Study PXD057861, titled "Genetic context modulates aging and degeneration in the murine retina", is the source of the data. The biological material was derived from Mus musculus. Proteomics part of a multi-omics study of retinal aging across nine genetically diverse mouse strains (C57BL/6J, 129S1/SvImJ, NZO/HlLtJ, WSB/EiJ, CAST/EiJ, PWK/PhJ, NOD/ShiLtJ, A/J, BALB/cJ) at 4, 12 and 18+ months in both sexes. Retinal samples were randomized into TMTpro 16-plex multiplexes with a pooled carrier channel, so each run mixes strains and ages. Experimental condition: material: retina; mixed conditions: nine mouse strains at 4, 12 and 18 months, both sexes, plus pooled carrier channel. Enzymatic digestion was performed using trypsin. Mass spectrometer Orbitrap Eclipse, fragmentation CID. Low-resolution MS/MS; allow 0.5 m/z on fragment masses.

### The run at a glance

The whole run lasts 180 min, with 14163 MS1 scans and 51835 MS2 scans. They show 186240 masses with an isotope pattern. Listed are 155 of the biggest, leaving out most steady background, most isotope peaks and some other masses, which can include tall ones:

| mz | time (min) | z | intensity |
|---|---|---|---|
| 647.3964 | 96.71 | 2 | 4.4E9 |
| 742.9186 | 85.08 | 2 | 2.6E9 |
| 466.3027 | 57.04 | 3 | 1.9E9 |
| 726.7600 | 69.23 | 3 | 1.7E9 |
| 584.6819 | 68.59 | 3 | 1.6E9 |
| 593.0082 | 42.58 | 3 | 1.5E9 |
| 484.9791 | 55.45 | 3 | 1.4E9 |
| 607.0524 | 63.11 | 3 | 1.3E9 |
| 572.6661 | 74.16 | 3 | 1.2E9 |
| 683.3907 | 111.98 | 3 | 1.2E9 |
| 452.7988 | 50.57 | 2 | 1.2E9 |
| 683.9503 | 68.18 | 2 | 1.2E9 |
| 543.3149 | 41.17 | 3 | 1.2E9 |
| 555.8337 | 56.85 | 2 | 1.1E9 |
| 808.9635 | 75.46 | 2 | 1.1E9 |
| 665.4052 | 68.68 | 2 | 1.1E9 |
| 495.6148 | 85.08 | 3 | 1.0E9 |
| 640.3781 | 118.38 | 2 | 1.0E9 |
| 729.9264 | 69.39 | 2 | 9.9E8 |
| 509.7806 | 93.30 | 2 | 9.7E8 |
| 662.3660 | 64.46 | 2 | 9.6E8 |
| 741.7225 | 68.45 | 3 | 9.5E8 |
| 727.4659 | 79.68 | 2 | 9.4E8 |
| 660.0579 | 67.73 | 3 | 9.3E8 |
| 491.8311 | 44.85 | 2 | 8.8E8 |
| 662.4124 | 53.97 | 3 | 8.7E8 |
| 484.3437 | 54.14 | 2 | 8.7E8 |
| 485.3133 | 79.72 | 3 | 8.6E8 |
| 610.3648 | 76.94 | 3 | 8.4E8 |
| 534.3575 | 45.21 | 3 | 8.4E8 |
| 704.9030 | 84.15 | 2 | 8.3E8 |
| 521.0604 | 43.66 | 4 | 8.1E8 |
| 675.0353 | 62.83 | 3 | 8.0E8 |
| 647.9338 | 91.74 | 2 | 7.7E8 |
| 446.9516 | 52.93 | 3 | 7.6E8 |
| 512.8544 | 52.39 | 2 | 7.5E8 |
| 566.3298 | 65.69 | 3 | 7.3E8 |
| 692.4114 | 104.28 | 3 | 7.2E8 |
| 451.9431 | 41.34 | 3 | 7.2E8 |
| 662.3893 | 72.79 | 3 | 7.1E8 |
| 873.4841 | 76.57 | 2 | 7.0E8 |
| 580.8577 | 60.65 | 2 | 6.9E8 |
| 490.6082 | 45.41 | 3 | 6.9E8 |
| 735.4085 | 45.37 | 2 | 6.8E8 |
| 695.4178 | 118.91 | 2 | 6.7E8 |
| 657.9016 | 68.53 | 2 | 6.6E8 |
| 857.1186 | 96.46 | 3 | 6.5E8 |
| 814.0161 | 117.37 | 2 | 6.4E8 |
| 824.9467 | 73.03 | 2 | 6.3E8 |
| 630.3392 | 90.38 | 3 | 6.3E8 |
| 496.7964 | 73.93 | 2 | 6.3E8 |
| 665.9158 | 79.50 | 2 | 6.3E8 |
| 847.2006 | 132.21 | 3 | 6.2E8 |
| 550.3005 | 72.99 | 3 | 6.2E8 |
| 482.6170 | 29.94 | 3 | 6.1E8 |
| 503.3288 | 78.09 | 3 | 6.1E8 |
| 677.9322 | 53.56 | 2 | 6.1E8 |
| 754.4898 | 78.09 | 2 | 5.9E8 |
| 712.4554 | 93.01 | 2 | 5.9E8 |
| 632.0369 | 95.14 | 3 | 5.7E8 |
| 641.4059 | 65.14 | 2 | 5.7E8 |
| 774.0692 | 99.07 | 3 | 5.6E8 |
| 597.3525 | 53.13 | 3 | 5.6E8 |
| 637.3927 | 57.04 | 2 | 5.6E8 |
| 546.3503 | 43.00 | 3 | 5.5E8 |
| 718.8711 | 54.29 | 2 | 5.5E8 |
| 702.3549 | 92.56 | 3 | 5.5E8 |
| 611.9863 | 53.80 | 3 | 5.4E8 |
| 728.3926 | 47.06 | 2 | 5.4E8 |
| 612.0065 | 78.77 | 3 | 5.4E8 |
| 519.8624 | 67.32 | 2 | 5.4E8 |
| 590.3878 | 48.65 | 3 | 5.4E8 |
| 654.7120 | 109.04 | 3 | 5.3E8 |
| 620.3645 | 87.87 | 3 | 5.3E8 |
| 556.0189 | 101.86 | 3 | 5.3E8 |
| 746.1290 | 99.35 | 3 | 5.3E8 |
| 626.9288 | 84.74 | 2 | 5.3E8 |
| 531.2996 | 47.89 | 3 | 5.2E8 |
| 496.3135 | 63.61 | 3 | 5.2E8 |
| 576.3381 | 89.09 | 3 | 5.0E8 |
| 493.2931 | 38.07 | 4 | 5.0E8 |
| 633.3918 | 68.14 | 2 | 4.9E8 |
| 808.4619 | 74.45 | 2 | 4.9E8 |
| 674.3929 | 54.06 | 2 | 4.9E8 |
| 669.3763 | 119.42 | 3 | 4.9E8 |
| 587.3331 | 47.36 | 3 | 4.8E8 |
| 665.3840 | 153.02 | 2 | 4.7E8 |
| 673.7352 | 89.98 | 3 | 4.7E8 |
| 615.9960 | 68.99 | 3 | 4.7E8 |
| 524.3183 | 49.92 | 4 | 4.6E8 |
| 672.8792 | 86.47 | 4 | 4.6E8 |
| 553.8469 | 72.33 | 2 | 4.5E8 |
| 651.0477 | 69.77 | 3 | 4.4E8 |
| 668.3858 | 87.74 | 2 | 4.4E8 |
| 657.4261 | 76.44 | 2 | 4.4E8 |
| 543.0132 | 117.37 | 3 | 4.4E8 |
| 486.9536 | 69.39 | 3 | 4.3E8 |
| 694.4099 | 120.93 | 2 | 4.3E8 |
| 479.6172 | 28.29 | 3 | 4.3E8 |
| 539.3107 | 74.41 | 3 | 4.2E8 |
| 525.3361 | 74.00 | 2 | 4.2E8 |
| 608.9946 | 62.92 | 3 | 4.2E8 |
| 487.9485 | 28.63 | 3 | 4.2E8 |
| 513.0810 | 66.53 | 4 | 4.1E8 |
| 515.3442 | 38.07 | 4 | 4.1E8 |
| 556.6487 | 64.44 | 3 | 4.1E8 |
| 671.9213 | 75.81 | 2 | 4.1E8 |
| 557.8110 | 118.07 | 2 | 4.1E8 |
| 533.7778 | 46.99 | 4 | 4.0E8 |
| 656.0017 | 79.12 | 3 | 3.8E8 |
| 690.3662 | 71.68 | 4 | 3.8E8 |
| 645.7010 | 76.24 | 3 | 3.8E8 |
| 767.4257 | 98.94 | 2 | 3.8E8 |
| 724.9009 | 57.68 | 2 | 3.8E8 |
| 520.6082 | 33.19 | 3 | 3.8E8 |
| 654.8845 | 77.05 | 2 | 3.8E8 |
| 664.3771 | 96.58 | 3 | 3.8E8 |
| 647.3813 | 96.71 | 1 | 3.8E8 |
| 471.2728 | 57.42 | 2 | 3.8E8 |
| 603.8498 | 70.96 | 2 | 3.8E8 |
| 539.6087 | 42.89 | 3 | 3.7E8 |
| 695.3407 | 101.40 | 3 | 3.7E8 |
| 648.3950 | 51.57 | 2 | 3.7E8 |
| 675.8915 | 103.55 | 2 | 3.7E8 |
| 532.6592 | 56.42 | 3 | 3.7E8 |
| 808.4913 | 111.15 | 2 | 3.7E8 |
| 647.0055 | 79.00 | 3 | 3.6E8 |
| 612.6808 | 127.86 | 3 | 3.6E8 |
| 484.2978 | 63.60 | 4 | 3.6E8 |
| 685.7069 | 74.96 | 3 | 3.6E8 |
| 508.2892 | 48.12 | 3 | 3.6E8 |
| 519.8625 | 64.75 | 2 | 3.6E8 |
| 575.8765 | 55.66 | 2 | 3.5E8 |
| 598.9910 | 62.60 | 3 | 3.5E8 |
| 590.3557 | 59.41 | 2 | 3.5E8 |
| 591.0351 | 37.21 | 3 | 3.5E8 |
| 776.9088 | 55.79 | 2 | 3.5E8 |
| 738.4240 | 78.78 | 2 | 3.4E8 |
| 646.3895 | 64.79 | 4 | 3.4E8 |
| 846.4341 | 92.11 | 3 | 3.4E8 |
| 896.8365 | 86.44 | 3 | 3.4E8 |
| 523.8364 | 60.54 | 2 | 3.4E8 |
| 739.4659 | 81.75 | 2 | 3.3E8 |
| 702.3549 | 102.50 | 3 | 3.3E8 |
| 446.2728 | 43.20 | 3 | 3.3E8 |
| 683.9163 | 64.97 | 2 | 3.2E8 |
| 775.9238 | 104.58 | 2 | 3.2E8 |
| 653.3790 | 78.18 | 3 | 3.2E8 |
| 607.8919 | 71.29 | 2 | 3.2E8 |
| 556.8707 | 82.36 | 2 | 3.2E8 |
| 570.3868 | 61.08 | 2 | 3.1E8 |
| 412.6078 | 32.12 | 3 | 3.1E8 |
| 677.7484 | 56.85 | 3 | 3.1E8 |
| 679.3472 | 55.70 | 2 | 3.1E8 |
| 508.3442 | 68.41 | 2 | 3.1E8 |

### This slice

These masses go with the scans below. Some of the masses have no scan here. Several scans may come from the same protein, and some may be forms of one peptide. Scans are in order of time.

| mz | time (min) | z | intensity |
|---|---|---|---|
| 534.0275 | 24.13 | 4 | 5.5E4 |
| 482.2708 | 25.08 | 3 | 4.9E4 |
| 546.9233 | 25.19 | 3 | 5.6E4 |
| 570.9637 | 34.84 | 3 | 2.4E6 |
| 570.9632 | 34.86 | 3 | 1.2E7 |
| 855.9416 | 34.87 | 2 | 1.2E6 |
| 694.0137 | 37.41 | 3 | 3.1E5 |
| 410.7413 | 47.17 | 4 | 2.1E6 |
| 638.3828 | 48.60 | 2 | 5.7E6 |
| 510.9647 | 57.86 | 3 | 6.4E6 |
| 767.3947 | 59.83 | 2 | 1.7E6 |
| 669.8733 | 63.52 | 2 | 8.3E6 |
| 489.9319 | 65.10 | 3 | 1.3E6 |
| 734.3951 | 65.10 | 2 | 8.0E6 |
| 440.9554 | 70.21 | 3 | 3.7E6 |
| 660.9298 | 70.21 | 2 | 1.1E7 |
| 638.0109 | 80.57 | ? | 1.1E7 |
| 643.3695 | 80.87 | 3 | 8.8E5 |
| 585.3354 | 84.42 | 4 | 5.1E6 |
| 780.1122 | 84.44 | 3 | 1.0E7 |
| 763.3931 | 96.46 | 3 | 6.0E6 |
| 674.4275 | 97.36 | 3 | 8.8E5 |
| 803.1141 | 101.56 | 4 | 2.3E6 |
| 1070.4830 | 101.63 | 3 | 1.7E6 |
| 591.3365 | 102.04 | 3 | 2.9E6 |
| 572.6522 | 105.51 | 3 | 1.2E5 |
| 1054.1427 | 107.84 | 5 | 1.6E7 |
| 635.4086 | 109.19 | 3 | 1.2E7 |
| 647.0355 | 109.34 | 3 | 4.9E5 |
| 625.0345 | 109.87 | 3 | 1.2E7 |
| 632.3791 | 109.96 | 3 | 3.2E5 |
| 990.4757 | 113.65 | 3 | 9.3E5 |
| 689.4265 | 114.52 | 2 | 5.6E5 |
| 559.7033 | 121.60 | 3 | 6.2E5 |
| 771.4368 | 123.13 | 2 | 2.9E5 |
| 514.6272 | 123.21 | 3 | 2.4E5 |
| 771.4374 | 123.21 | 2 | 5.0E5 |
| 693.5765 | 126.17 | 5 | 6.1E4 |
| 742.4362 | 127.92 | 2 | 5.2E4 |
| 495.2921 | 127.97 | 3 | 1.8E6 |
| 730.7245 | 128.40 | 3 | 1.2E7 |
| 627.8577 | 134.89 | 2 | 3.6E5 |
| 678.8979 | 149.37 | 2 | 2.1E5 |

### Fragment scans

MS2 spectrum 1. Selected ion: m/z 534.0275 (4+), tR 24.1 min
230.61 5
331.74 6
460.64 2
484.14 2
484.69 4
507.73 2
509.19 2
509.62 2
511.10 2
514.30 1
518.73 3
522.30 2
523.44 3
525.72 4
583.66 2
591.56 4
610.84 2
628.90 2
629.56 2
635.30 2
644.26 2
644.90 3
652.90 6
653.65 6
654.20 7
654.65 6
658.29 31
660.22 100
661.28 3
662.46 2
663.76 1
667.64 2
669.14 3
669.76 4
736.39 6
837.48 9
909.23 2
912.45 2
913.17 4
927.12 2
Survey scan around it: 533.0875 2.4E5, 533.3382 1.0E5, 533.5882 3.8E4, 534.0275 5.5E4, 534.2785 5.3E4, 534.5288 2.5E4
Peak annotations: 230.61 -> y3²⁺; 331.74 -> y5²⁺; 583.66 -> y9²⁺; 736.39 -> b7²⁺; 837.48 -> b9²⁺
Putative peptide: [+304.2071]-TK[+304.2071]ETNC[+57.0215]ESDRER
Certainty: 0.70
Alternative assignments: none of these (0.30)
Protein: E3 ubiquitin-protein ligase HUWE1 (Huwe1, Q7TMY8), if the peptide is right

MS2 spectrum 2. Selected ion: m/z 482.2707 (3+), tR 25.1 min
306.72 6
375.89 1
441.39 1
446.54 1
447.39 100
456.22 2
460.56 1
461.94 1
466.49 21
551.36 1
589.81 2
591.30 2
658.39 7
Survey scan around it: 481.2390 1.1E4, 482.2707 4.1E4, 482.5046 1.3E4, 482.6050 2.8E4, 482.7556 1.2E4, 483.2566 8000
Peak annotations: none made
Putative peptide: not identified

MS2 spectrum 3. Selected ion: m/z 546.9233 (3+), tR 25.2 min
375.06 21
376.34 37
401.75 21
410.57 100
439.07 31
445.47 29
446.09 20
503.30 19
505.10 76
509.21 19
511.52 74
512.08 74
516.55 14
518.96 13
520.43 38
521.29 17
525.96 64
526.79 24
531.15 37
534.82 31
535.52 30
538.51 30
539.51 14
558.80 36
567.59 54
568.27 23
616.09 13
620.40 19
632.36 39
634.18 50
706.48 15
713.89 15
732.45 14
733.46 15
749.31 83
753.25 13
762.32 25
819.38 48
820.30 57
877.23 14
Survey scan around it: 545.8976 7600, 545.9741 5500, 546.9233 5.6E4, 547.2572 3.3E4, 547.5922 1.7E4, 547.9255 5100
Peak annotations: 376.34 -> y4; 505.10 -> y5; 634.18 -> y6; 762.32 -> y7; 819.38 -> y8; 410.57 -> y8²⁺; 446.09 -> y9²⁺; 620.40 -> b3; 749.31 -> b4; 820.30 -> b5; 877.23 -> b6; 439.07 -> b6²⁺; 503.30 -> b7²⁺; 567.59 -> b8²⁺; 632.36 -> b9²⁺; 558.80 -> b8-H2O²⁺
Putative peptide: [+304.2071]-GEEEAGQEEGGSR
Certainty: 0.99
Protein: E3 ubiquitin-protein ligase HUWE1 (Huwe1, Q7TMY8)

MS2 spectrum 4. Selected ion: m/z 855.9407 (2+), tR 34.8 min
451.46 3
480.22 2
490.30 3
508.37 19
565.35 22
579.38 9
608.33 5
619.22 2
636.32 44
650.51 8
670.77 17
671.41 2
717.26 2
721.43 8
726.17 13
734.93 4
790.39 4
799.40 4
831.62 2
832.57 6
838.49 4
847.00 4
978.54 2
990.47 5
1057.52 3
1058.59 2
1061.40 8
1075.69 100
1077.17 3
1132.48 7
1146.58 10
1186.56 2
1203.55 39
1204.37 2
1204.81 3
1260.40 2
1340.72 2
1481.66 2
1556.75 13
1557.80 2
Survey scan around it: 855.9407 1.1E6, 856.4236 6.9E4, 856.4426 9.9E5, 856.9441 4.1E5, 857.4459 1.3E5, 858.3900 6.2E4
Peak annotations: 451.46 -> y1; 579.38 -> y3; 650.51 -> y4; 721.43 -> y5; 978.54 -> y7; 1075.69 -> y8; 1146.58 -> y9; 1340.72 -> y11; 670.77 -> y11²⁺; 734.93 -> y12²⁺; 799.40 -> y13²⁺; 565.35 -> b5; 636.32 -> b6; 990.47 -> b9; 1061.40 -> b10; 1132.48 -> b11; 1260.40 -> b13; 831.62 -> y6-H2O; 832.57 -> y6-NH3; 1057.52 -> y8-H2O; 726.17 -> y12-H2O²⁺; 619.22 -> b6-NH3; 480.22 -> a4; 608.33 -> a6; 508.37 -> y2 or b4; 1203.55 -> y10 or b12; 847.00 -> precursor-H2O²⁺
Putative peptide: [+42.0106]-AEQHGAPEQAAAGK[+304.2071]
Certainty: 0.99
Protein: Beta-crystallin B3 (Crybb3, Q9JJU9)

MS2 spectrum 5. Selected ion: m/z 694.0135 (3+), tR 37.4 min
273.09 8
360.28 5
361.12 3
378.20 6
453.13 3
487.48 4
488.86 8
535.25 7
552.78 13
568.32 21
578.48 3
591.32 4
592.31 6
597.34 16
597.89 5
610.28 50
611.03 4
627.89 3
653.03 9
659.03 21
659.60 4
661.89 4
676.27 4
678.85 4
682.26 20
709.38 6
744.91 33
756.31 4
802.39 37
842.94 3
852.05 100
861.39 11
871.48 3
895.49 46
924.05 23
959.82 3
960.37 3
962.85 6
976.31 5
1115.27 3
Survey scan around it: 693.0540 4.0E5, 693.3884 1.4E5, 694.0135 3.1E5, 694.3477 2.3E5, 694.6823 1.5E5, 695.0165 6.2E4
Peak annotations: 378.20 -> y4; 592.31 -> y6; 861.39 -> y9; 552.78 -> b9²⁺; 610.28 -> b10²⁺; 659.03 -> b11²⁺; 709.38 -> b12²⁺; 744.91 -> b13²⁺; 802.39 -> b14²⁺; 852.05 -> b15²⁺; 895.49 -> b16²⁺; 924.05 -> b17²⁺; 273.09 -> y3-H2O; 360.28 -> y4-H2O; 842.94 -> b15-H2O²⁺
Putative peptide: [+304.2071]-RAQTGSAGADPTADVSGQS
Certainty: 0.99
Protein: CLIP-associating protein 2 (Clasp2, Q8BRT1)

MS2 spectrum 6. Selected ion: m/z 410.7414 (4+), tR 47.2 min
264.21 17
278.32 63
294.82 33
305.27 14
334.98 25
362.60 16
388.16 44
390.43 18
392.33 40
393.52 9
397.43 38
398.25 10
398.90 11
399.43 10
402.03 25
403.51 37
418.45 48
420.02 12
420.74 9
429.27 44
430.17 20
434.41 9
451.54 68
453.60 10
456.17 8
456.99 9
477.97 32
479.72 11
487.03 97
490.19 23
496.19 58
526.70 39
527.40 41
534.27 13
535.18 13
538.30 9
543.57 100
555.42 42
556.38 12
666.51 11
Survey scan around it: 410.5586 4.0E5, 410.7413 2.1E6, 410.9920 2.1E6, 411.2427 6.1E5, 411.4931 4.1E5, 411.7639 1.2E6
Peak annotations: 451.54 -> y1; 429.27 -> y5²⁺; 487.03 -> y6²⁺; 543.57 -> y7²⁺; 418.45 -> b1; 555.42 -> b2; 278.32 -> b2²⁺; 334.98 -> b3²⁺; 392.33 -> b4²⁺; 434.41 -> y1-NH3; 390.43 -> a1; 556.38 -> b2 13C
Putative peptide: [+304.2071]-LHIDGPDHK[+304.2071]
Certainty: 0.99
Protein: Beta-crystallin B3 (Crybb3, Q9JJU9)

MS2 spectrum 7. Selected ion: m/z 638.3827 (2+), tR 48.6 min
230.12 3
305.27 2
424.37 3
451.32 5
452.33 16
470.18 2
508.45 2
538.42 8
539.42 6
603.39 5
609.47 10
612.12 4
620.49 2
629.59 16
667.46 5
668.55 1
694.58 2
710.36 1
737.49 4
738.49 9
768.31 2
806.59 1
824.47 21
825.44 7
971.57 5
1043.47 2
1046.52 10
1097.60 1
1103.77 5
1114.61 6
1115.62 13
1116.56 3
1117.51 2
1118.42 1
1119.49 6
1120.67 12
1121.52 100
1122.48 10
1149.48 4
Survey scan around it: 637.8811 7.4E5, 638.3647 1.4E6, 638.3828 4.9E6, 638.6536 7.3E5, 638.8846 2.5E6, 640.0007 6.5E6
Peak annotations: 451.32 -> y1; 508.45 -> y2; 737.49 -> y5; 824.47 -> y6; 452.33 -> b1; 768.31 -> b5; 825.44 -> b6; 424.37 -> a1; 629.59 -> precursor-H2O²⁺
Putative peptide: [+304.2071]-FSTAGGK[+304.2071]
Certainty: 0.95
Protein: Breast cancer type 2 susceptibility protein homolog (Brca2, P97929)

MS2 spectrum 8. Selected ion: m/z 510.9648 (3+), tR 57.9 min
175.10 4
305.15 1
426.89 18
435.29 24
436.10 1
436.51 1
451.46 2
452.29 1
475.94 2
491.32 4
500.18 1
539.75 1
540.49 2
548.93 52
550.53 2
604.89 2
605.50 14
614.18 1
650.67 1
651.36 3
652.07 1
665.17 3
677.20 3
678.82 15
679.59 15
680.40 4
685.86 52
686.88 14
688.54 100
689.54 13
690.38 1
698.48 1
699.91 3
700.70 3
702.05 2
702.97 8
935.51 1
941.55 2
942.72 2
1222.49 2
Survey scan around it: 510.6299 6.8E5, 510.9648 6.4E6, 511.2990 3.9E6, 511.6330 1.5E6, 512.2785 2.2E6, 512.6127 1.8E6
Peak annotations: 175.10 -> y1; 435.29 -> y3; 426.89 -> b2²⁺; 491.32 -> b3²⁺; 548.93 -> b4²⁺; 605.50 -> b5²⁺; 678.82 -> b6²⁺; 436.10 -> y3 13C
Putative peptide: [+304.2071]-K[+304.2071]DEDLFR
Certainty: 0.85
Alternative assignments: none of these (0.15)

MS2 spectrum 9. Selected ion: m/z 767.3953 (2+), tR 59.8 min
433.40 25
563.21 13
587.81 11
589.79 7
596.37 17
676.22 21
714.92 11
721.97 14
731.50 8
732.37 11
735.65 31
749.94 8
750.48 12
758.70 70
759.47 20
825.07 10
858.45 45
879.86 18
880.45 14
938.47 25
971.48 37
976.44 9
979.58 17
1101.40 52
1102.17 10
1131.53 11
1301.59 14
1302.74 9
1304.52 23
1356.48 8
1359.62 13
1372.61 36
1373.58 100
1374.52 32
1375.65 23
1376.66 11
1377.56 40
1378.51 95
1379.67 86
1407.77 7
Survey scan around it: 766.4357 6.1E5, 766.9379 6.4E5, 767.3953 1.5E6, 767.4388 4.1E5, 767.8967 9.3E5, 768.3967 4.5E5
Peak annotations: 563.21 -> y4; 676.22 -> y5; 938.47 -> y7; 1101.40 -> y8; 433.40 -> b1; 596.37 -> b2; 858.45 -> b4; 971.48 -> b5; 1131.53 -> b6; 1359.62 -> b8; 731.50 -> a3; 758.70 -> precursor-H2O²⁺
Putative peptide: [+304.2071]-QYYVLC[+57.0215]NNR
Certainty: 0.99
Protein: ATP-dependent RNA helicase DDX19A (Ddx19a, Q61655)

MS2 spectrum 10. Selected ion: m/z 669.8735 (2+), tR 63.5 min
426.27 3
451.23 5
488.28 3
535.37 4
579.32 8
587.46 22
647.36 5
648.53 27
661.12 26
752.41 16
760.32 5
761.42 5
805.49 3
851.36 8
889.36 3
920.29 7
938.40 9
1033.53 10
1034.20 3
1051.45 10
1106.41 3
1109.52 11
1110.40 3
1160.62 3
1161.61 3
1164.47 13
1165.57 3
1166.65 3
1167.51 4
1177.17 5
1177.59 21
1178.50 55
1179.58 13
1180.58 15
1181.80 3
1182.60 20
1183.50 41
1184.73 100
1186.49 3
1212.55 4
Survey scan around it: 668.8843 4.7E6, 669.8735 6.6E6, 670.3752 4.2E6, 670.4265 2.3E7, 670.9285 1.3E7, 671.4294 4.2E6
Peak annotations: 488.28 -> y4; 587.46 -> y5; 752.41 -> b4; 851.36 -> b5; 938.40 -> b6; 1051.45 -> b7; 1164.47 -> b8; 920.29 -> b6-H2O; 1033.53 -> b7-H2O; 661.12 -> precursor-H2O²⁺; 1165.57 -> b8 13C
Putative peptide: [+304.2071]-GC[+57.0215]TEVSLLR
Certainty: 0.99
Protein: Heterogeneous nuclear ribonucleoprotein U-like protein 2 (Hnrnpul2, Q00PI9)

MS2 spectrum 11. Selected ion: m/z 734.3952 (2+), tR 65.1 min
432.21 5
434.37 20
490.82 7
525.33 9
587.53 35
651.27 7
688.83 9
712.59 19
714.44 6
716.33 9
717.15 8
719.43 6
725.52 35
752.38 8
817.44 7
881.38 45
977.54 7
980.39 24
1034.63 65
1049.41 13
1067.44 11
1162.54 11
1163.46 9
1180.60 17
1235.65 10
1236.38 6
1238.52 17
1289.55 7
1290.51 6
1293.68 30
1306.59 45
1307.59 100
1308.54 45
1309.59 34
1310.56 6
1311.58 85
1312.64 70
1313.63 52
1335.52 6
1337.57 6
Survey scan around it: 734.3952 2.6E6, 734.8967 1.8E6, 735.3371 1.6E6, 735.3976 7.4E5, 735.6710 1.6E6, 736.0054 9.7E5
Against scan 10, the neutral mass is about 129.04 Da heavier. The peaks in common include scan 10's y5. Shifted by that mass: that scan's b4 to 881.38 (b5 here), b5 to 980.39 (b6 here), b6 to 1067.44 (b7 here), b7 to 1180.60 (b8 here), b8 to 1293.68 (b9 here).
Peak annotations: 587.53 -> y5; 716.33 -> y6; 817.44 -> y7; 977.54 -> y8; 1034.63 -> y9; 434.37 -> b1; 651.27 -> b3; 752.38 -> b4; 881.38 -> b5; 980.39 -> b6; 1067.44 -> b7; 1180.60 -> b8; 1293.68 -> b9; 1049.41 -> b7-H2O; 1162.54 -> b8-H2O; 725.52 -> precursor-H2O²⁺; 1163.46 -> b8-H2O 13C
Putative peptide: [+304.2071]-EGC[+57.0215]TEVSLLR
Certainty: 0.99
Protein: Heterogeneous nuclear ribonucleoprotein U-like protein 2 (Hnrnpul2, Q00PI9)

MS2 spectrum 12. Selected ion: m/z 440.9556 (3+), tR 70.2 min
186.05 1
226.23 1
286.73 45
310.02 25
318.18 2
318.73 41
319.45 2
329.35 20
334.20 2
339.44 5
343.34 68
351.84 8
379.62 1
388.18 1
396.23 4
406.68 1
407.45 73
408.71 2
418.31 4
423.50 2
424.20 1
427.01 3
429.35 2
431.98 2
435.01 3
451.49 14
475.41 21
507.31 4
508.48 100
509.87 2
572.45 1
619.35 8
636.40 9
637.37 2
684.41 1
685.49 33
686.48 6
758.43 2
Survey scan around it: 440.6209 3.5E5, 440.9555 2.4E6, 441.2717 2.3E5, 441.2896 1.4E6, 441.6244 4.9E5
Peak annotations: 451.49 -> y1; 508.48 -> y2; 636.40 -> y3; 318.73 -> y3²⁺; 418.31 -> b1; 475.41 -> b2; 286.73 -> b3²⁺; 685.49 -> b4; 343.34 -> b4²⁺; 407.45 -> b5²⁺; 619.35 -> y3-NH3; 427.01 -> b6-H2O²⁺; 435.01 -> precursor-H2O³⁺; 637.37 -> y3 13C; 686.48 -> b4 13C
Putative peptide: [+304.2071]-LGPLQGK[+304.2071]
Certainty: 0.99
Protein: Protein unc-119 homolog A (Unc119, Q9Z2R6)

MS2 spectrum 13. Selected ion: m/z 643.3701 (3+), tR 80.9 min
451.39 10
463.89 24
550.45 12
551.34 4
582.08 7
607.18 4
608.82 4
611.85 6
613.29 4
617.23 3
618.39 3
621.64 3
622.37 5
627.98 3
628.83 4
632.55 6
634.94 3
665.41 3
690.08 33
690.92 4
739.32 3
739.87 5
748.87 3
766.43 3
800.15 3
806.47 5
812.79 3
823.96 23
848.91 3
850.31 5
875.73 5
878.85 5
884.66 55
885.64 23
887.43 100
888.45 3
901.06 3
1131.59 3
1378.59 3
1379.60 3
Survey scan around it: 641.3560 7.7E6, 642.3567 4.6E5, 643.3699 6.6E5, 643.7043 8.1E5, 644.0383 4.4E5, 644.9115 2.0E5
Peak annotations: 451.39 -> y1; 550.45 -> y2; 665.41 -> y3; 766.43 -> y4; 463.89 -> y5²⁺; 613.29 -> y7²⁺; 582.08 -> b6²⁺; 632.55 -> b7²⁺; 1378.59 -> b8; 690.08 -> b8²⁺; 551.34 -> y2 13C; 1379.60 -> b8 13C
Putative peptide: [+304.2071]-RLELWC[+57.0215]TDVK[+304.2071]
Certainty: 0.99
Protein: 26S proteasome non-ATPase regulatory subunit 13 (Psmd13, Q9WVJ2)

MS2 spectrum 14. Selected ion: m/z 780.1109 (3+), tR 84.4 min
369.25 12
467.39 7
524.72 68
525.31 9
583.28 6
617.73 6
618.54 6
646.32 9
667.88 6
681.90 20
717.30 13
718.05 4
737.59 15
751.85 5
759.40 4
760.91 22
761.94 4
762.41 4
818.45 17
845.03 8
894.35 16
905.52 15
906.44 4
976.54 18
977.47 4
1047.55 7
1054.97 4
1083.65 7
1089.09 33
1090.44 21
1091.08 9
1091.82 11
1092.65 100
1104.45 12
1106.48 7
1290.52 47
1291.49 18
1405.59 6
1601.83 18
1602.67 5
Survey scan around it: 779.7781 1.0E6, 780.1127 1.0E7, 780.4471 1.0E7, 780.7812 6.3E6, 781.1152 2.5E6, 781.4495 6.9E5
Peak annotations: 818.45 -> y7; 905.52 -> y8; 976.54 -> y9; 1047.55 -> y10; 1104.45 -> y11; 1290.52 -> y12; 1405.59 -> y13; 1601.83 -> y15; 737.59 -> b1; 369.25 -> b1²⁺; 467.39 -> b3²⁺; 525.31 -> b4²⁺; 617.73 -> b5²⁺; 681.90 -> b7²⁺; 717.30 -> b8²⁺; 760.91 -> b9²⁺; 845.03 -> b11²⁺; 751.85 -> b9-H2O²⁺; 646.32 -> y12²⁺ or b6²⁺; 906.44 -> y8 13C; 977.47 -> y9 13C; 1291.49 -> y12 13C; 1602.67 -> y15 13C
Putative peptide: [+304.2071]-K[+304.2071]PVDWGAASPAIQSFR
Certainty: 0.99
Protein: Gamma-crystallin S (Crygs, O35486)

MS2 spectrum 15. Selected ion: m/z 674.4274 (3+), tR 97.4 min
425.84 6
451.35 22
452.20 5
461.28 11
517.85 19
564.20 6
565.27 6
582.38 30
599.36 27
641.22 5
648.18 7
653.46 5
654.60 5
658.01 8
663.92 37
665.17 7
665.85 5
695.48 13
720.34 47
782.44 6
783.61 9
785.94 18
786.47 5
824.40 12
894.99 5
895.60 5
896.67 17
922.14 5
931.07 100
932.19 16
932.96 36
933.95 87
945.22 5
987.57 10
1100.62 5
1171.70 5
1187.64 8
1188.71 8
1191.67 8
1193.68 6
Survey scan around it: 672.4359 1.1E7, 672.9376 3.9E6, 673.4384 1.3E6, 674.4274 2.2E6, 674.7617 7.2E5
Peak annotations: 451.35 -> y1; 582.38 -> y2; 695.48 -> y3; 824.40 -> y4; 987.57 -> y5; 1100.62 -> y6; 1171.70 -> y7; 425.84 -> b2²⁺; 461.28 -> b3²⁺; 517.85 -> b4²⁺; 599.36 -> b5²⁺; 663.92 -> b6²⁺; 720.34 -> b7²⁺; 785.94 -> b8²⁺; 565.27 -> y2-NH3; 452.20 -> y1 13C
Putative peptide: [+304.2071]-K[+304.2071]IALYELMK[+304.2071]
Certainty: 0.99
Protein: CLIP-associating protein 2 (Clasp2, Q8BRT1)

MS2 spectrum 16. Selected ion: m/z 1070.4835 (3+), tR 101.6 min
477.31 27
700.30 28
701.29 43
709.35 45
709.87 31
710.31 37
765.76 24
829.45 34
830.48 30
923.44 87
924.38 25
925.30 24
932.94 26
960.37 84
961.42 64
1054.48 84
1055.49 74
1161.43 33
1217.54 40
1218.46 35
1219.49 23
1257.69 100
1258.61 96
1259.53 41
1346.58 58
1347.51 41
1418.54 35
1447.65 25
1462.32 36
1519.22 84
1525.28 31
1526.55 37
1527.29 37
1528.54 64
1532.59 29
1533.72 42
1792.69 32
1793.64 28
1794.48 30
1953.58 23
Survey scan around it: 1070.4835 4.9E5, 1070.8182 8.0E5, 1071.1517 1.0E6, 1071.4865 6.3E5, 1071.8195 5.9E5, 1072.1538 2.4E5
Peak annotations: 700.30 -> y5; 829.45 -> y6; 960.37 -> y7; 1257.69 -> y10; 709.35 -> y11²⁺; 1532.59 -> y12; 477.31 -> b2; 923.44 -> b6; 1054.48 -> b7; 1217.54 -> b8; 1346.58 -> b9; 1447.65 -> b10; 1792.69 -> b13; 924.38 -> b6 13C; 961.42 -> y7 13C; 1218.46 -> b8 13C; 1258.61 -> y10 13C; 1347.51 -> b9 13C; 1793.64 -> b13 13C
Putative peptide: [+304.2071]-GDFNGQMYETTEDC[+57.0215]PSIMEQFHLR
Certainty: 0.99
Protein: Gamma-crystallin S (Crygs, O35486)

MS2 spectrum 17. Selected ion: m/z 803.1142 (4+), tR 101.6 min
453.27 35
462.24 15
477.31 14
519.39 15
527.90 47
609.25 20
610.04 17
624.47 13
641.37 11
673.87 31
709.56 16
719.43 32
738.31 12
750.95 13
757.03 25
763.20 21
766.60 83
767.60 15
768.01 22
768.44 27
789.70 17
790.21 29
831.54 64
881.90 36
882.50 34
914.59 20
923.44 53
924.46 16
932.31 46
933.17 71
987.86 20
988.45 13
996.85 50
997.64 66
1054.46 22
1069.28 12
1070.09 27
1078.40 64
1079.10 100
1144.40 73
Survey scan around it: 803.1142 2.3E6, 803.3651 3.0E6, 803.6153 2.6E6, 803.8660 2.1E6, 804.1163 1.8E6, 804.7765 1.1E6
Same neutral mass as scan 16, in a different charge state and at about the same time. The peaks in common include scan 16's b2, b6, b7 and y11²⁺.
Peak annotations: 709.56 -> y11²⁺; 831.54 -> y13²⁺; 881.90 -> y14²⁺; 932.31 -> y15²⁺; 996.85 -> y16²⁺; 1078.40 -> y17²⁺; 719.43 -> y17³⁺; 1144.40 -> y18²⁺; 763.20 -> y18³⁺; 477.31 -> b2; 624.47 -> b3; 738.31 -> b4; 923.44 -> b6; 1054.46 -> b7; 1069.28 -> b16²⁺; 924.46 -> b6 13C
Putative peptide: [+304.2071]-GDFNGQMYETTEDC[+57.0215]PSIMEQFHLR
Certainty: 0.90
Protein: Gamma-crystallin S (Crygs, O35486)

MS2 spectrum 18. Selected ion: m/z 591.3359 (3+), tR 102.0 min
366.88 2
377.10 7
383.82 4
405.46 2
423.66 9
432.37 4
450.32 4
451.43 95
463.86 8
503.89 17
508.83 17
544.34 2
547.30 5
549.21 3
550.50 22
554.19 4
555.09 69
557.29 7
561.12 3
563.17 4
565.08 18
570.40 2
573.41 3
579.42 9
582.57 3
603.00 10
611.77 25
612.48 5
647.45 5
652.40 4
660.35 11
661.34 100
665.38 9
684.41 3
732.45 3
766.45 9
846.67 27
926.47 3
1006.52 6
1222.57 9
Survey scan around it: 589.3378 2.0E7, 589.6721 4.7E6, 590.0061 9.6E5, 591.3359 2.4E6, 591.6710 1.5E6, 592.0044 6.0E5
Against scan 13, the neutral mass is about 156.10 Da lighter. The peaks in common include scan 13's y1, y2, y3, y4 and y5²⁺. Moved by the same mass, divided by the ion's charge: that scan's b6²⁺ to 503.89 (b5²⁺ here), b7²⁺ to 554.19 (b6²⁺ here), b8 to 1222.57 (b7 here), b8²⁺ to 611.77 (b7²⁺ here).
Peak annotations: 451.43 -> y1; 550.50 -> y2; 665.38 -> y3; 766.45 -> y4; 383.82 -> y4²⁺; 926.47 -> y5; 463.86 -> y5²⁺; 547.30 -> b2; 660.35 -> b3; 846.67 -> b4; 423.66 -> b4²⁺; 1006.52 -> b5; 503.89 -> b5²⁺; 554.19 -> b6²⁺; 1222.57 -> b7; 611.77 -> b7²⁺; 661.34 -> b8²⁺; 647.45 -> y3-H2O; 603.00 -> b7-H2O²⁺; 652.40 -> b8-H2O²⁺
Putative peptide: [+304.2071]-LELWC[+57.0215]TDVK[+304.2071]
Certainty: 0.99
Protein: 26S proteasome non-ATPase regulatory subunit 13 (Psmd13, Q9WVJ2)

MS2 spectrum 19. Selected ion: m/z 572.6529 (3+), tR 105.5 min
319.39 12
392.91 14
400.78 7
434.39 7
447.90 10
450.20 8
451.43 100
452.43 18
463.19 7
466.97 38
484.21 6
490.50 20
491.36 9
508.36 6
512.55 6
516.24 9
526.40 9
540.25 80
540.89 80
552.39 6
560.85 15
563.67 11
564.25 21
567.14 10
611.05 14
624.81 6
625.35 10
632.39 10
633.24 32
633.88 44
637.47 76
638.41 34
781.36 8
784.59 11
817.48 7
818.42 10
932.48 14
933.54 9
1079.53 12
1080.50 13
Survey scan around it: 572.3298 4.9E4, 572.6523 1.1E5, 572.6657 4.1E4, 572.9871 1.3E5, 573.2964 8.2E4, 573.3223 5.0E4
Peak annotations: 451.43 -> y1; 637.47 -> y2; 319.39 -> y2²⁺; 784.59 -> y3; 392.91 -> y3²⁺; 450.20 -> y4²⁺; 632.39 -> b3; 818.42 -> b4; 932.48 -> b5; 466.97 -> b5²⁺; 1079.53 -> b6; 540.25 -> b6²⁺; 633.24 -> b7²⁺; 400.78 -> b4-H2O²⁺; 452.43 -> y1 13C; 638.41 -> y2 13C; 933.54 -> b5 13C
Putative peptide: [+304.2071]-EPTWNFWK[+304.2071]
Certainty: 0.99
Protein: Glutathione peroxidase 7 (Gpx7, Q99LJ6)

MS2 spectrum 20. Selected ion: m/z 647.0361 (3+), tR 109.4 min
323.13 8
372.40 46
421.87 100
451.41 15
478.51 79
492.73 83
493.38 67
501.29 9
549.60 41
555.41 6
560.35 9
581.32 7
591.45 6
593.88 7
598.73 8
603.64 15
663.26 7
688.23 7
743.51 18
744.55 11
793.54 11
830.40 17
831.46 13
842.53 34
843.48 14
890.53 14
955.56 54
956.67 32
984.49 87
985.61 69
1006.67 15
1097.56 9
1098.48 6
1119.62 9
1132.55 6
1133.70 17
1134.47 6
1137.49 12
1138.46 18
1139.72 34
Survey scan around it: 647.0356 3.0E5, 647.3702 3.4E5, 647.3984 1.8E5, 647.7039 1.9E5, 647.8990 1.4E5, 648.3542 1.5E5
Peak annotations: 830.40 -> y7; 984.49 -> y9; 492.73 -> y9²⁺; 1097.56 -> y10; 549.60 -> y10²⁺; 598.73 -> y11²⁺; 743.51 -> b4; 372.40 -> b4²⁺; 842.53 -> b5; 421.87 -> b5²⁺; 955.56 -> b6; 478.51 -> b6²⁺; 555.41 -> b8²⁺; 688.23 -> b11²⁺; 843.48 -> b5 13C; 956.67 -> b6 13C; 985.61 -> y9 13C; 1098.48 -> y10 13C
Putative peptide: [+304.2071]-PQNVVLPGPAPWGFR
Certainty: 0.90
Protein: PDZ and LIM domain protein 3 (Pdlim3, O70209)

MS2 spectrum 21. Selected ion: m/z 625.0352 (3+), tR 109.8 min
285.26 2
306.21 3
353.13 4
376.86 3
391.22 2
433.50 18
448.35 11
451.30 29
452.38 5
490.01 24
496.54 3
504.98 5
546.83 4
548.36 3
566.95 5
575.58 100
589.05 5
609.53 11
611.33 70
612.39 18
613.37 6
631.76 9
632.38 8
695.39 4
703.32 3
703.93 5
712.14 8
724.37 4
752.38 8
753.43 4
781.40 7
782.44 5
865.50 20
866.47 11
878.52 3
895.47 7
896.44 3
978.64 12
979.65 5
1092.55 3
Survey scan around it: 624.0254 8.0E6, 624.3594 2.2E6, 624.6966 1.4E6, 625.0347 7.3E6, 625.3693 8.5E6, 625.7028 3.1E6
Peak annotations: 451.30 -> y1; 611.33 -> y2; 306.21 -> y2²⁺; 724.37 -> y3; 781.40 -> y4; 391.22 -> y4²⁺; 895.47 -> y5; 448.35 -> y5²⁺; 504.98 -> y6²⁺; 548.36 -> b3; 695.39 -> b4; 752.38 -> b5; 865.50 -> b6; 433.50 -> b6²⁺; 978.64 -> b7; 490.01 -> b7²⁺; 1092.55 -> b8; 546.83 -> b8²⁺; 575.58 -> b9²⁺; 631.76 -> b10²⁺; 712.14 -> b11²⁺; 878.52 -> y5-NH3; 452.38 -> y1 13C; 612.39 -> y2 13C; 753.43 -> b5 13C; 866.47 -> b6 13C; 896.44 -> y5 13C; 979.65 -> b7 13C
Putative peptide: [+304.2071]-ATAFGILNGLC[+57.0215]K[+304.2071]
Certainty: 0.99
Protein: Synaptic vesicle glycoprotein 2B (Sv2b, Q8BG39)

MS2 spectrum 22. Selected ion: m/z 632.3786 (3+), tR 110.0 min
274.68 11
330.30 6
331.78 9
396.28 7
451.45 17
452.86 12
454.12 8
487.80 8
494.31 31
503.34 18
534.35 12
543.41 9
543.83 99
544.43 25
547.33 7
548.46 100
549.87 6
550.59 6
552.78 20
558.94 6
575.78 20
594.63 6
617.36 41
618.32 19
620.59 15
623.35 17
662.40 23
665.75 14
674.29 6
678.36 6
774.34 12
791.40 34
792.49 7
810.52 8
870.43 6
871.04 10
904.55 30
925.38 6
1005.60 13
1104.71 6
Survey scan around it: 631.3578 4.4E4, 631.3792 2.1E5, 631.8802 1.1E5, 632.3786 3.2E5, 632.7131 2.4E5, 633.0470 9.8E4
Peak annotations: 451.45 -> y1; 548.46 -> y2; 274.68 -> y2²⁺; 662.40 -> y3; 331.78 -> y3²⁺; 678.36 -> b3; 904.55 -> b5; 452.86 -> b5²⁺; 1005.60 -> b6; 503.34 -> b6²⁺; 617.36 -> b8²⁺; 774.34 -> y4-NH3; 494.31 -> b6-H2O²⁺; 543.83 -> b7-H2O²⁺ or y7-H2O²⁺; 552.78 -> y7²⁺ or b7²⁺; 791.40 -> y4 or b4
Putative peptide: [+304.2071]-LMEIITVENPK[+304.2071]
Certainty: 0.98
Protein: Golgi-specific brefeldin A-resistance guanine nucleotide exchange factor 1 (Gbf1, Q6DFZ1)

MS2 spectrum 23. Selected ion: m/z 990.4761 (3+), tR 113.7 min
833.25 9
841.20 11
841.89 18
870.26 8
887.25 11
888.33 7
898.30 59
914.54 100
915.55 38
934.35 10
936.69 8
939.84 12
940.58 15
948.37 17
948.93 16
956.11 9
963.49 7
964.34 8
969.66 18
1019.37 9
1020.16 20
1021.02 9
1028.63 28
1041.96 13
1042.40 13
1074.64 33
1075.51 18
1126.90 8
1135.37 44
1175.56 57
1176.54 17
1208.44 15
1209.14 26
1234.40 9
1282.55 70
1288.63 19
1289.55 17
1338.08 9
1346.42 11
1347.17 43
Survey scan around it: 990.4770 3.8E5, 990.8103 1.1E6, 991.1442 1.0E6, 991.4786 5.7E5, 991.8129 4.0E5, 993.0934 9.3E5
Peak annotations: none made
Putative peptide: unidentified

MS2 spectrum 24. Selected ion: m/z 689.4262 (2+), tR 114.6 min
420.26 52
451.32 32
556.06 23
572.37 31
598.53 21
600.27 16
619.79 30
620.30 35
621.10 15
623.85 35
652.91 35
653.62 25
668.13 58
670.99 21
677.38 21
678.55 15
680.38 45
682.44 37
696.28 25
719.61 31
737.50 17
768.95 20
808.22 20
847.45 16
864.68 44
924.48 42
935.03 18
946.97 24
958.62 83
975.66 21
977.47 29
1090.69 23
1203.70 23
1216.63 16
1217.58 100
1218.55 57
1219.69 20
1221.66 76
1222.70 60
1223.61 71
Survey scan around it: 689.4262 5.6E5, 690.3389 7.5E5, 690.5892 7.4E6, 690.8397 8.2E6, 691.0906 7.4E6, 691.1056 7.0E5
Peak annotations: 682.44 -> y6; 958.62 -> y8; 420.26 -> b1; 696.28 -> b3; 977.47 -> b6; 1090.69 -> b7; 1203.70 -> b8; 680.38 -> precursor-H2O²⁺
Putative peptide: [+304.2071]-DYLPALLLR
Certainty: 0.99
Protein: Oxygen-regulated protein 1 (Rp1, P56716)

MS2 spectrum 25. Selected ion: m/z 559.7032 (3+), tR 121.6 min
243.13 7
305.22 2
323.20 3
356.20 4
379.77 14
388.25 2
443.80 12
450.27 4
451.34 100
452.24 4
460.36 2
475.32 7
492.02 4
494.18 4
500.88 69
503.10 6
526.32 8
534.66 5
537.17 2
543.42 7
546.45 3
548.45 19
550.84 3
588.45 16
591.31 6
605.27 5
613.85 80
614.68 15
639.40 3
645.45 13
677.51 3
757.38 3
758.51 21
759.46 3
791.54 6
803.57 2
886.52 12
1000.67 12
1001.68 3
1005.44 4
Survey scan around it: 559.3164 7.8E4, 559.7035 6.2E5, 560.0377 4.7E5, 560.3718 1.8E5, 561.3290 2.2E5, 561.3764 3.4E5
Peak annotations: 451.34 -> y1; 677.51 -> y3; 791.54 -> y4; 460.36 -> y5²⁺; 475.32 -> b2; 588.45 -> b3; 645.45 -> b4; 758.51 -> b5; 379.77 -> b5²⁺; 886.52 -> b6; 443.80 -> b6²⁺; 1000.67 -> b7; 500.88 -> b7²⁺; 613.85 -> b9²⁺; 546.45 -> y2-H2O; 548.45 -> b8-H2O²⁺; 452.24 -> y1 13C; 759.46 -> b5 13C; 1001.68 -> b7 13C
Putative peptide: [+304.2071]-GLLGLQNLLK[+304.2071]
Certainty: 0.99
Protein: CLIP-associating protein 2 (Clasp2, Q8BRT1) (or a close relative)

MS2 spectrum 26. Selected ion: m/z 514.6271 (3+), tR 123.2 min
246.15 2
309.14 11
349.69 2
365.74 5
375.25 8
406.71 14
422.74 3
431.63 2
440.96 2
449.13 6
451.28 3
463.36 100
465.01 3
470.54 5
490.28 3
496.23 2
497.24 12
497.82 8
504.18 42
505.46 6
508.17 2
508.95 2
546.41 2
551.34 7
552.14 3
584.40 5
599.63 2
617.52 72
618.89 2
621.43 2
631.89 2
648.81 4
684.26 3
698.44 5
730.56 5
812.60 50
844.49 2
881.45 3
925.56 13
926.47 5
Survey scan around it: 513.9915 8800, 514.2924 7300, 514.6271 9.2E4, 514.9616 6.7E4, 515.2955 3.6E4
Peak annotations: 246.15 -> y2; 375.25 -> y3; 504.18 -> y4; 617.52 -> y5; 309.14 -> y5²⁺; 730.56 -> y6; 365.74 -> y6²⁺; 844.49 -> y7; 422.74 -> y7²⁺; 496.23 -> y8²⁺; 551.34 -> b2; 698.44 -> b3; 812.60 -> b4; 406.71 -> b4²⁺; 925.56 -> b5; 463.36 -> b5²⁺; 584.40 -> b7²⁺; 552.14 -> b2 13C; 926.47 -> b5 13C
Putative peptide: [+304.2071]-VFFNILEEAR
Certainty: 0.99
Protein: Mitochondrial chaperone BCS1 (Bcs1l, Q9CZP5)

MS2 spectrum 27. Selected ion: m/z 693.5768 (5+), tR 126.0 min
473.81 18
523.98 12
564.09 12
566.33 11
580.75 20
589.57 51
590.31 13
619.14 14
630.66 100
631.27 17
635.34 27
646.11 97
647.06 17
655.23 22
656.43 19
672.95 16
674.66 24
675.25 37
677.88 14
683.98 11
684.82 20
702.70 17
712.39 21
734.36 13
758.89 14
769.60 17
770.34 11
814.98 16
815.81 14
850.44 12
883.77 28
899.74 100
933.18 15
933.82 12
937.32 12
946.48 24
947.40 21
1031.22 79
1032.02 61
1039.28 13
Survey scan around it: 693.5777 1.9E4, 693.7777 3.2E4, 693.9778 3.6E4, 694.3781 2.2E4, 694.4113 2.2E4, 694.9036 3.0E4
Peak annotations: 734.36 -> y6; 946.48 -> y8; 814.98 -> y14²⁺; 883.77 -> y15²⁺; 933.18 -> y16²⁺; 1031.22 -> y18²⁺; 937.32 -> y25³⁺; 655.23 -> b4; 769.60 -> b5; 646.11 -> b10²⁺; 702.70 -> b11²⁺; 566.33 -> b3-H2O; 589.57 -> b9²⁺ or y15³⁺
Putative peptide: [+304.2071]-AAHANPPTLLLPVVHMLEGHDPDDLAFLR
Certainty: 0.90
Protein: Mannosyl-oligosaccharide glucosidase (Mogs, Q80UM7)

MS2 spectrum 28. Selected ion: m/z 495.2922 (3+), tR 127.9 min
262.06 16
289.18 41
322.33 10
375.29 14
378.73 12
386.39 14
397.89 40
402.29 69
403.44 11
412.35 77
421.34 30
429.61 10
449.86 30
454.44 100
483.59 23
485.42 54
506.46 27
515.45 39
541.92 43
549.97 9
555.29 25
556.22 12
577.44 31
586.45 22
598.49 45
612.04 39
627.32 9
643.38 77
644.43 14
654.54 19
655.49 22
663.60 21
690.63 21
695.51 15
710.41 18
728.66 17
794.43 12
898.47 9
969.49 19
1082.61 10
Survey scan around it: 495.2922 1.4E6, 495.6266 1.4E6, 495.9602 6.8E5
Peak annotations: 262.06 -> y2; 375.29 -> y3; 506.46 -> y4; 577.44 -> y5; 289.18 -> y5²⁺; 690.63 -> y6; 695.51 -> b4; 794.43 -> b5; 397.89 -> b5²⁺; 454.44 -> b6²⁺; 555.29 -> b8²⁺; 612.04 -> b9²⁺; 655.49 -> b10²⁺; 386.39 -> y7-H2O²⁺
Putative peptide: [+304.2071]-TAAFVLAMLSR
Certainty: 0.90
Protein: ATP-dependent RNA helicase DDX19A (Ddx19a, Q61655) (or a close relative)

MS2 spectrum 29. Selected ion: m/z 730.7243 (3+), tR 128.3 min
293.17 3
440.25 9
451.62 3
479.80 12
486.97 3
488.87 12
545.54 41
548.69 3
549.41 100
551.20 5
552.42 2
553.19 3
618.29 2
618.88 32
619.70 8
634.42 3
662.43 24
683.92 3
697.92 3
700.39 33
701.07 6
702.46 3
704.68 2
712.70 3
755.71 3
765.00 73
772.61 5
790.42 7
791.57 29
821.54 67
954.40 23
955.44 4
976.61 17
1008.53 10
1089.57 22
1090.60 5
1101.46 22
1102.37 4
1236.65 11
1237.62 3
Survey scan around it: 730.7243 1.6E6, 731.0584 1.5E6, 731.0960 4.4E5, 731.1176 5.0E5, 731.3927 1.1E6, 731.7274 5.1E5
Peak annotations: 549.41 -> y4; 662.43 -> y5; 954.40 -> y7; 1101.46 -> y8; 551.20 -> y8²⁺; 701.07 -> y10²⁺; 790.42 -> b5; 976.61 -> b6; 488.87 -> b6²⁺; 1089.57 -> b7; 545.54 -> b7²⁺; 1236.65 -> b8; 618.88 -> b8²⁺; 700.39 -> b9²⁺; 765.00 -> b10²⁺; 821.54 -> b11²⁺; 1008.53 -> b14²⁺; 955.44 -> y7 13C; 1090.60 -> b7 13C; 1102.37 -> y8 13C; 1237.62 -> b8 13C
Putative peptide: [+304.2071]-VVEGTWIFYELPNYR
Certainty: 0.99
Protein: Gamma-crystallin S (Crygs, O35486)

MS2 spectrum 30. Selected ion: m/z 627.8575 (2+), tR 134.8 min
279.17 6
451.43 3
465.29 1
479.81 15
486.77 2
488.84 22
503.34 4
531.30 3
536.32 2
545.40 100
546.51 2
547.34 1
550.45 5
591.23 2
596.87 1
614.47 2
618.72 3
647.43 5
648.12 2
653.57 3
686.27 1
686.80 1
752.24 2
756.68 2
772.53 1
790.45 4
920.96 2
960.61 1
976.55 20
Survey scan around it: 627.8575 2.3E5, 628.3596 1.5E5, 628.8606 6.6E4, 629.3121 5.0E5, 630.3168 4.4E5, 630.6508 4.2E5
Peak annotations: 279.17 -> y2; 465.29 -> y3; 752.24 -> y6; 503.34 -> b2; 790.45 -> b5; 976.55 -> b6
Putative peptide: [+304.2071]-VVEGTWIF
Certainty: 0.65
Alternative assignments: none of these (0.35)
Protein: Gamma-crystallin S (Crygs, O35486), if the peptide is right

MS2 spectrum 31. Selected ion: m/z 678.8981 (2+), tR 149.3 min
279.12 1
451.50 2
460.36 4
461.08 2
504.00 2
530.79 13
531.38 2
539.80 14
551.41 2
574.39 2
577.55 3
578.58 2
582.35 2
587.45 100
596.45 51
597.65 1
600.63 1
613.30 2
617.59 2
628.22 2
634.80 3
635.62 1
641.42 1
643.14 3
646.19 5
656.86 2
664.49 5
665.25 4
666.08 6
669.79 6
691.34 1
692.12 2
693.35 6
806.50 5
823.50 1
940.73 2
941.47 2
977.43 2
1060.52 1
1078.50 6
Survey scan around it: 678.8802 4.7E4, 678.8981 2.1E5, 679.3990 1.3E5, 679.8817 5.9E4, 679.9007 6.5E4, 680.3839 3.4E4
Peak annotations: 279.12 -> y2; 551.41 -> y5; 664.49 -> y6; 693.35 -> b4; 806.50 -> b5; 1078.50 -> b8; 669.79 -> precursor-H2O²⁺
Putative peptide: [+304.2071]-FGAILGNTIF
Certainty: 0.80
Alternative assignments: none of these (0.20)
Protein: Synaptic vesicle glycoprotein 2B (Sv2b, Q8BG39), if the peptide is right

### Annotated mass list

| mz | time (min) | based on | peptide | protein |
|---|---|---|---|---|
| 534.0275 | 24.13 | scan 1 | [+304.2071]-TK[+304.2071]ETNC[+57.0215]ESDRER (uncertain) | Huwe1, if the peptide is right |
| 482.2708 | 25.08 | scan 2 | unassigned | - |
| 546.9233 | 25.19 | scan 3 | [+304.2071]-GEEEAGQEEGGSR | Huwe1 |
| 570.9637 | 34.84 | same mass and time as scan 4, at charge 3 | [+42.0106]-AEQHGAPEQAAAGK[+304.2071] | Crybb3 |
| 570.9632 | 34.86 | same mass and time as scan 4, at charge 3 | [+42.0106]-AEQHGAPEQAAAGK[+304.2071] | Crybb3 |
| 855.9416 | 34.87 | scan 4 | [+42.0106]-AEQHGAPEQAAAGK[+304.2071] | Crybb3 |
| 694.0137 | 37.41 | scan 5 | [+304.2071]-RAQTGSAGADPTADVSGQS | Clasp2 |
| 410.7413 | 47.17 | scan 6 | [+304.2071]-LHIDGPDHK[+304.2071] | Crybb3 |
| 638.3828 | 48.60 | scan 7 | [+304.2071]-FSTAGGK[+304.2071] | Brca2 |
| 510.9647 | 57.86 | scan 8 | [+304.2071]-K[+304.2071]DEDLFR | - |
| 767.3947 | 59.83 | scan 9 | [+304.2071]-QYYVLC[+57.0215]NNR | Ddx19a |
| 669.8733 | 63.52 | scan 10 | [+304.2071]-GC[+57.0215]TEVSLLR | Hnrnpul2 |
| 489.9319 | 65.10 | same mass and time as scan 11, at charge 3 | [+304.2071]-EGC[+57.0215]TEVSLLR | Hnrnpul2 |
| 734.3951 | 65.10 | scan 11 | [+304.2071]-EGC[+57.0215]TEVSLLR | Hnrnpul2 |
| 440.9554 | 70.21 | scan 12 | [+304.2071]-LGPLQGK[+304.2071] | Unc119 |
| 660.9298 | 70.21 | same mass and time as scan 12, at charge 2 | [+304.2071]-LGPLQGK[+304.2071] | Unc119 |
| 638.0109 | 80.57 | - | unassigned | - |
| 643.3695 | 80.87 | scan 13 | [+304.2071]-RLELWC[+57.0215]TDVK[+304.2071] | Psmd13 |
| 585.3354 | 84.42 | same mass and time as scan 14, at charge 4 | [+304.2071]-K[+304.2071]PVDWGAASPAIQSFR | Crygs |
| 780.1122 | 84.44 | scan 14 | [+304.2071]-K[+304.2071]PVDWGAASPAIQSFR | Crygs |
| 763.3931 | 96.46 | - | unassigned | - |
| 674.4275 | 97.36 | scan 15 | [+304.2071]-K[+304.2071]IALYELMK[+304.2071] | Clasp2 |
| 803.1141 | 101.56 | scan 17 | [+304.2071]-GDFNGQMYETTEDC[+57.0215]PSIMEQFHLR | Crygs |
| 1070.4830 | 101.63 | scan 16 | [+304.2071]-GDFNGQMYETTEDC[+57.0215]PSIMEQFHLR | Crygs |
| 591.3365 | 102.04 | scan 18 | [+304.2071]-LELWC[+57.0215]TDVK[+304.2071] | Psmd13 |
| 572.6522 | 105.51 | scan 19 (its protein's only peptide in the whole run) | [+304.2071]-EPTWNFWK[+304.2071] | Gpx7 (rests on one peptide) |
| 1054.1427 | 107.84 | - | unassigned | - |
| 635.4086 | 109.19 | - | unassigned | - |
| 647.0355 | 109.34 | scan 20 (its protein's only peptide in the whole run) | [+304.2071]-PQNVVLPGPAPWGFR | Pdlim3 (rests on one peptide) |
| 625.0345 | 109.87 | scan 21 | [+304.2071]-ATAFGILNGLC[+57.0215]K[+304.2071] | Sv2b |
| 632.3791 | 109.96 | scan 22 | [+304.2071]-LMEIITVENPK[+304.2071] | Gbf1 |
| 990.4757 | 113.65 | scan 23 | unassigned | - |
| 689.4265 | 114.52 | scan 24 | [+304.2071]-DYLPALLLR | Rp1 |
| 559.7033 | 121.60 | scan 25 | [+304.2071]-GLLGLQNLLK[+304.2071] | Clasp2 (or a close relative) |
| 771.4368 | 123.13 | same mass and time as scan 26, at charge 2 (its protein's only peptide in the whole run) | [+304.2071]-VFFNILEEAR | Bcs1l (rests on one peptide) |
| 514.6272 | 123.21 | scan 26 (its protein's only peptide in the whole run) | [+304.2071]-VFFNILEEAR | Bcs1l (rests on one peptide) |
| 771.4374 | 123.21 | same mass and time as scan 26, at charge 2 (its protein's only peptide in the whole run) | [+304.2071]-VFFNILEEAR | Bcs1l (rests on one peptide) |
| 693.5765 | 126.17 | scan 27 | [+304.2071]-AAHANPPTLLLPVVHMLEGHDPDDLAFLR | Mogs |
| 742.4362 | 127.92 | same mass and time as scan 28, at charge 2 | [+304.2071]-TAAFVLAMLSR | Ddx19a (or a close relative) |
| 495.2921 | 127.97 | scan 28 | [+304.2071]-TAAFVLAMLSR | Ddx19a (or a close relative) |
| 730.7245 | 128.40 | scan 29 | [+304.2071]-VVEGTWIFYELPNYR | Crygs |
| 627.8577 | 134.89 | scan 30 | [+304.2071]-VVEGTWIF (uncertain) | Crygs, if the peptide is right |
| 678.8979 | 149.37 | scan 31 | [+304.2071]-FGAILGNTIF (uncertain) | Sv2b, if the peptide is right |

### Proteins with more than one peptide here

- Scans 4 and 6: 2 peptides of Beta-crystallin B3 (Crybb3, Q9JJU9). These scans cover residues 2-15 and 107-115 of its 211 residues.
- Scans 5, 15 and 25: 3 peptides of CLIP-associating protein 2 (Clasp2, Q8BRT1). These scans cover residues 666-675, 1070-1078 and 1268-1286 of its 1286 residues. 1 of the peptides could also come from a close relative.
- Scans 9 and 28: 2 peptides of ATP-dependent RNA helicase DDX19A (Ddx19a, Q61655). These scans cover residues 144-154 and 308-316 of its 478 residues. 1 of the peptides could also come from a close relative.
- Scans 10 and 11: 2 peptides of Heterogeneous nuclear ribonucleoprotein U-like protein 2 (Hnrnpul2, Q00PI9). These scans cover residues 304-313 of its 745 residues.
- Scans 13 and 18: 2 peptides of 26S proteasome non-ATPase regulatory subunit 13 (Psmd13, Q9WVJ2). These scans cover residues 352-361 of its 376 residues.
- Scans 14, 16, 17 and 29: 3 peptides of Gamma-crystallin S (Crygs, O35486). These scans cover residues 102-125, 132-146 and 159-174 of its 178 residues. Scan 30 may belong here too.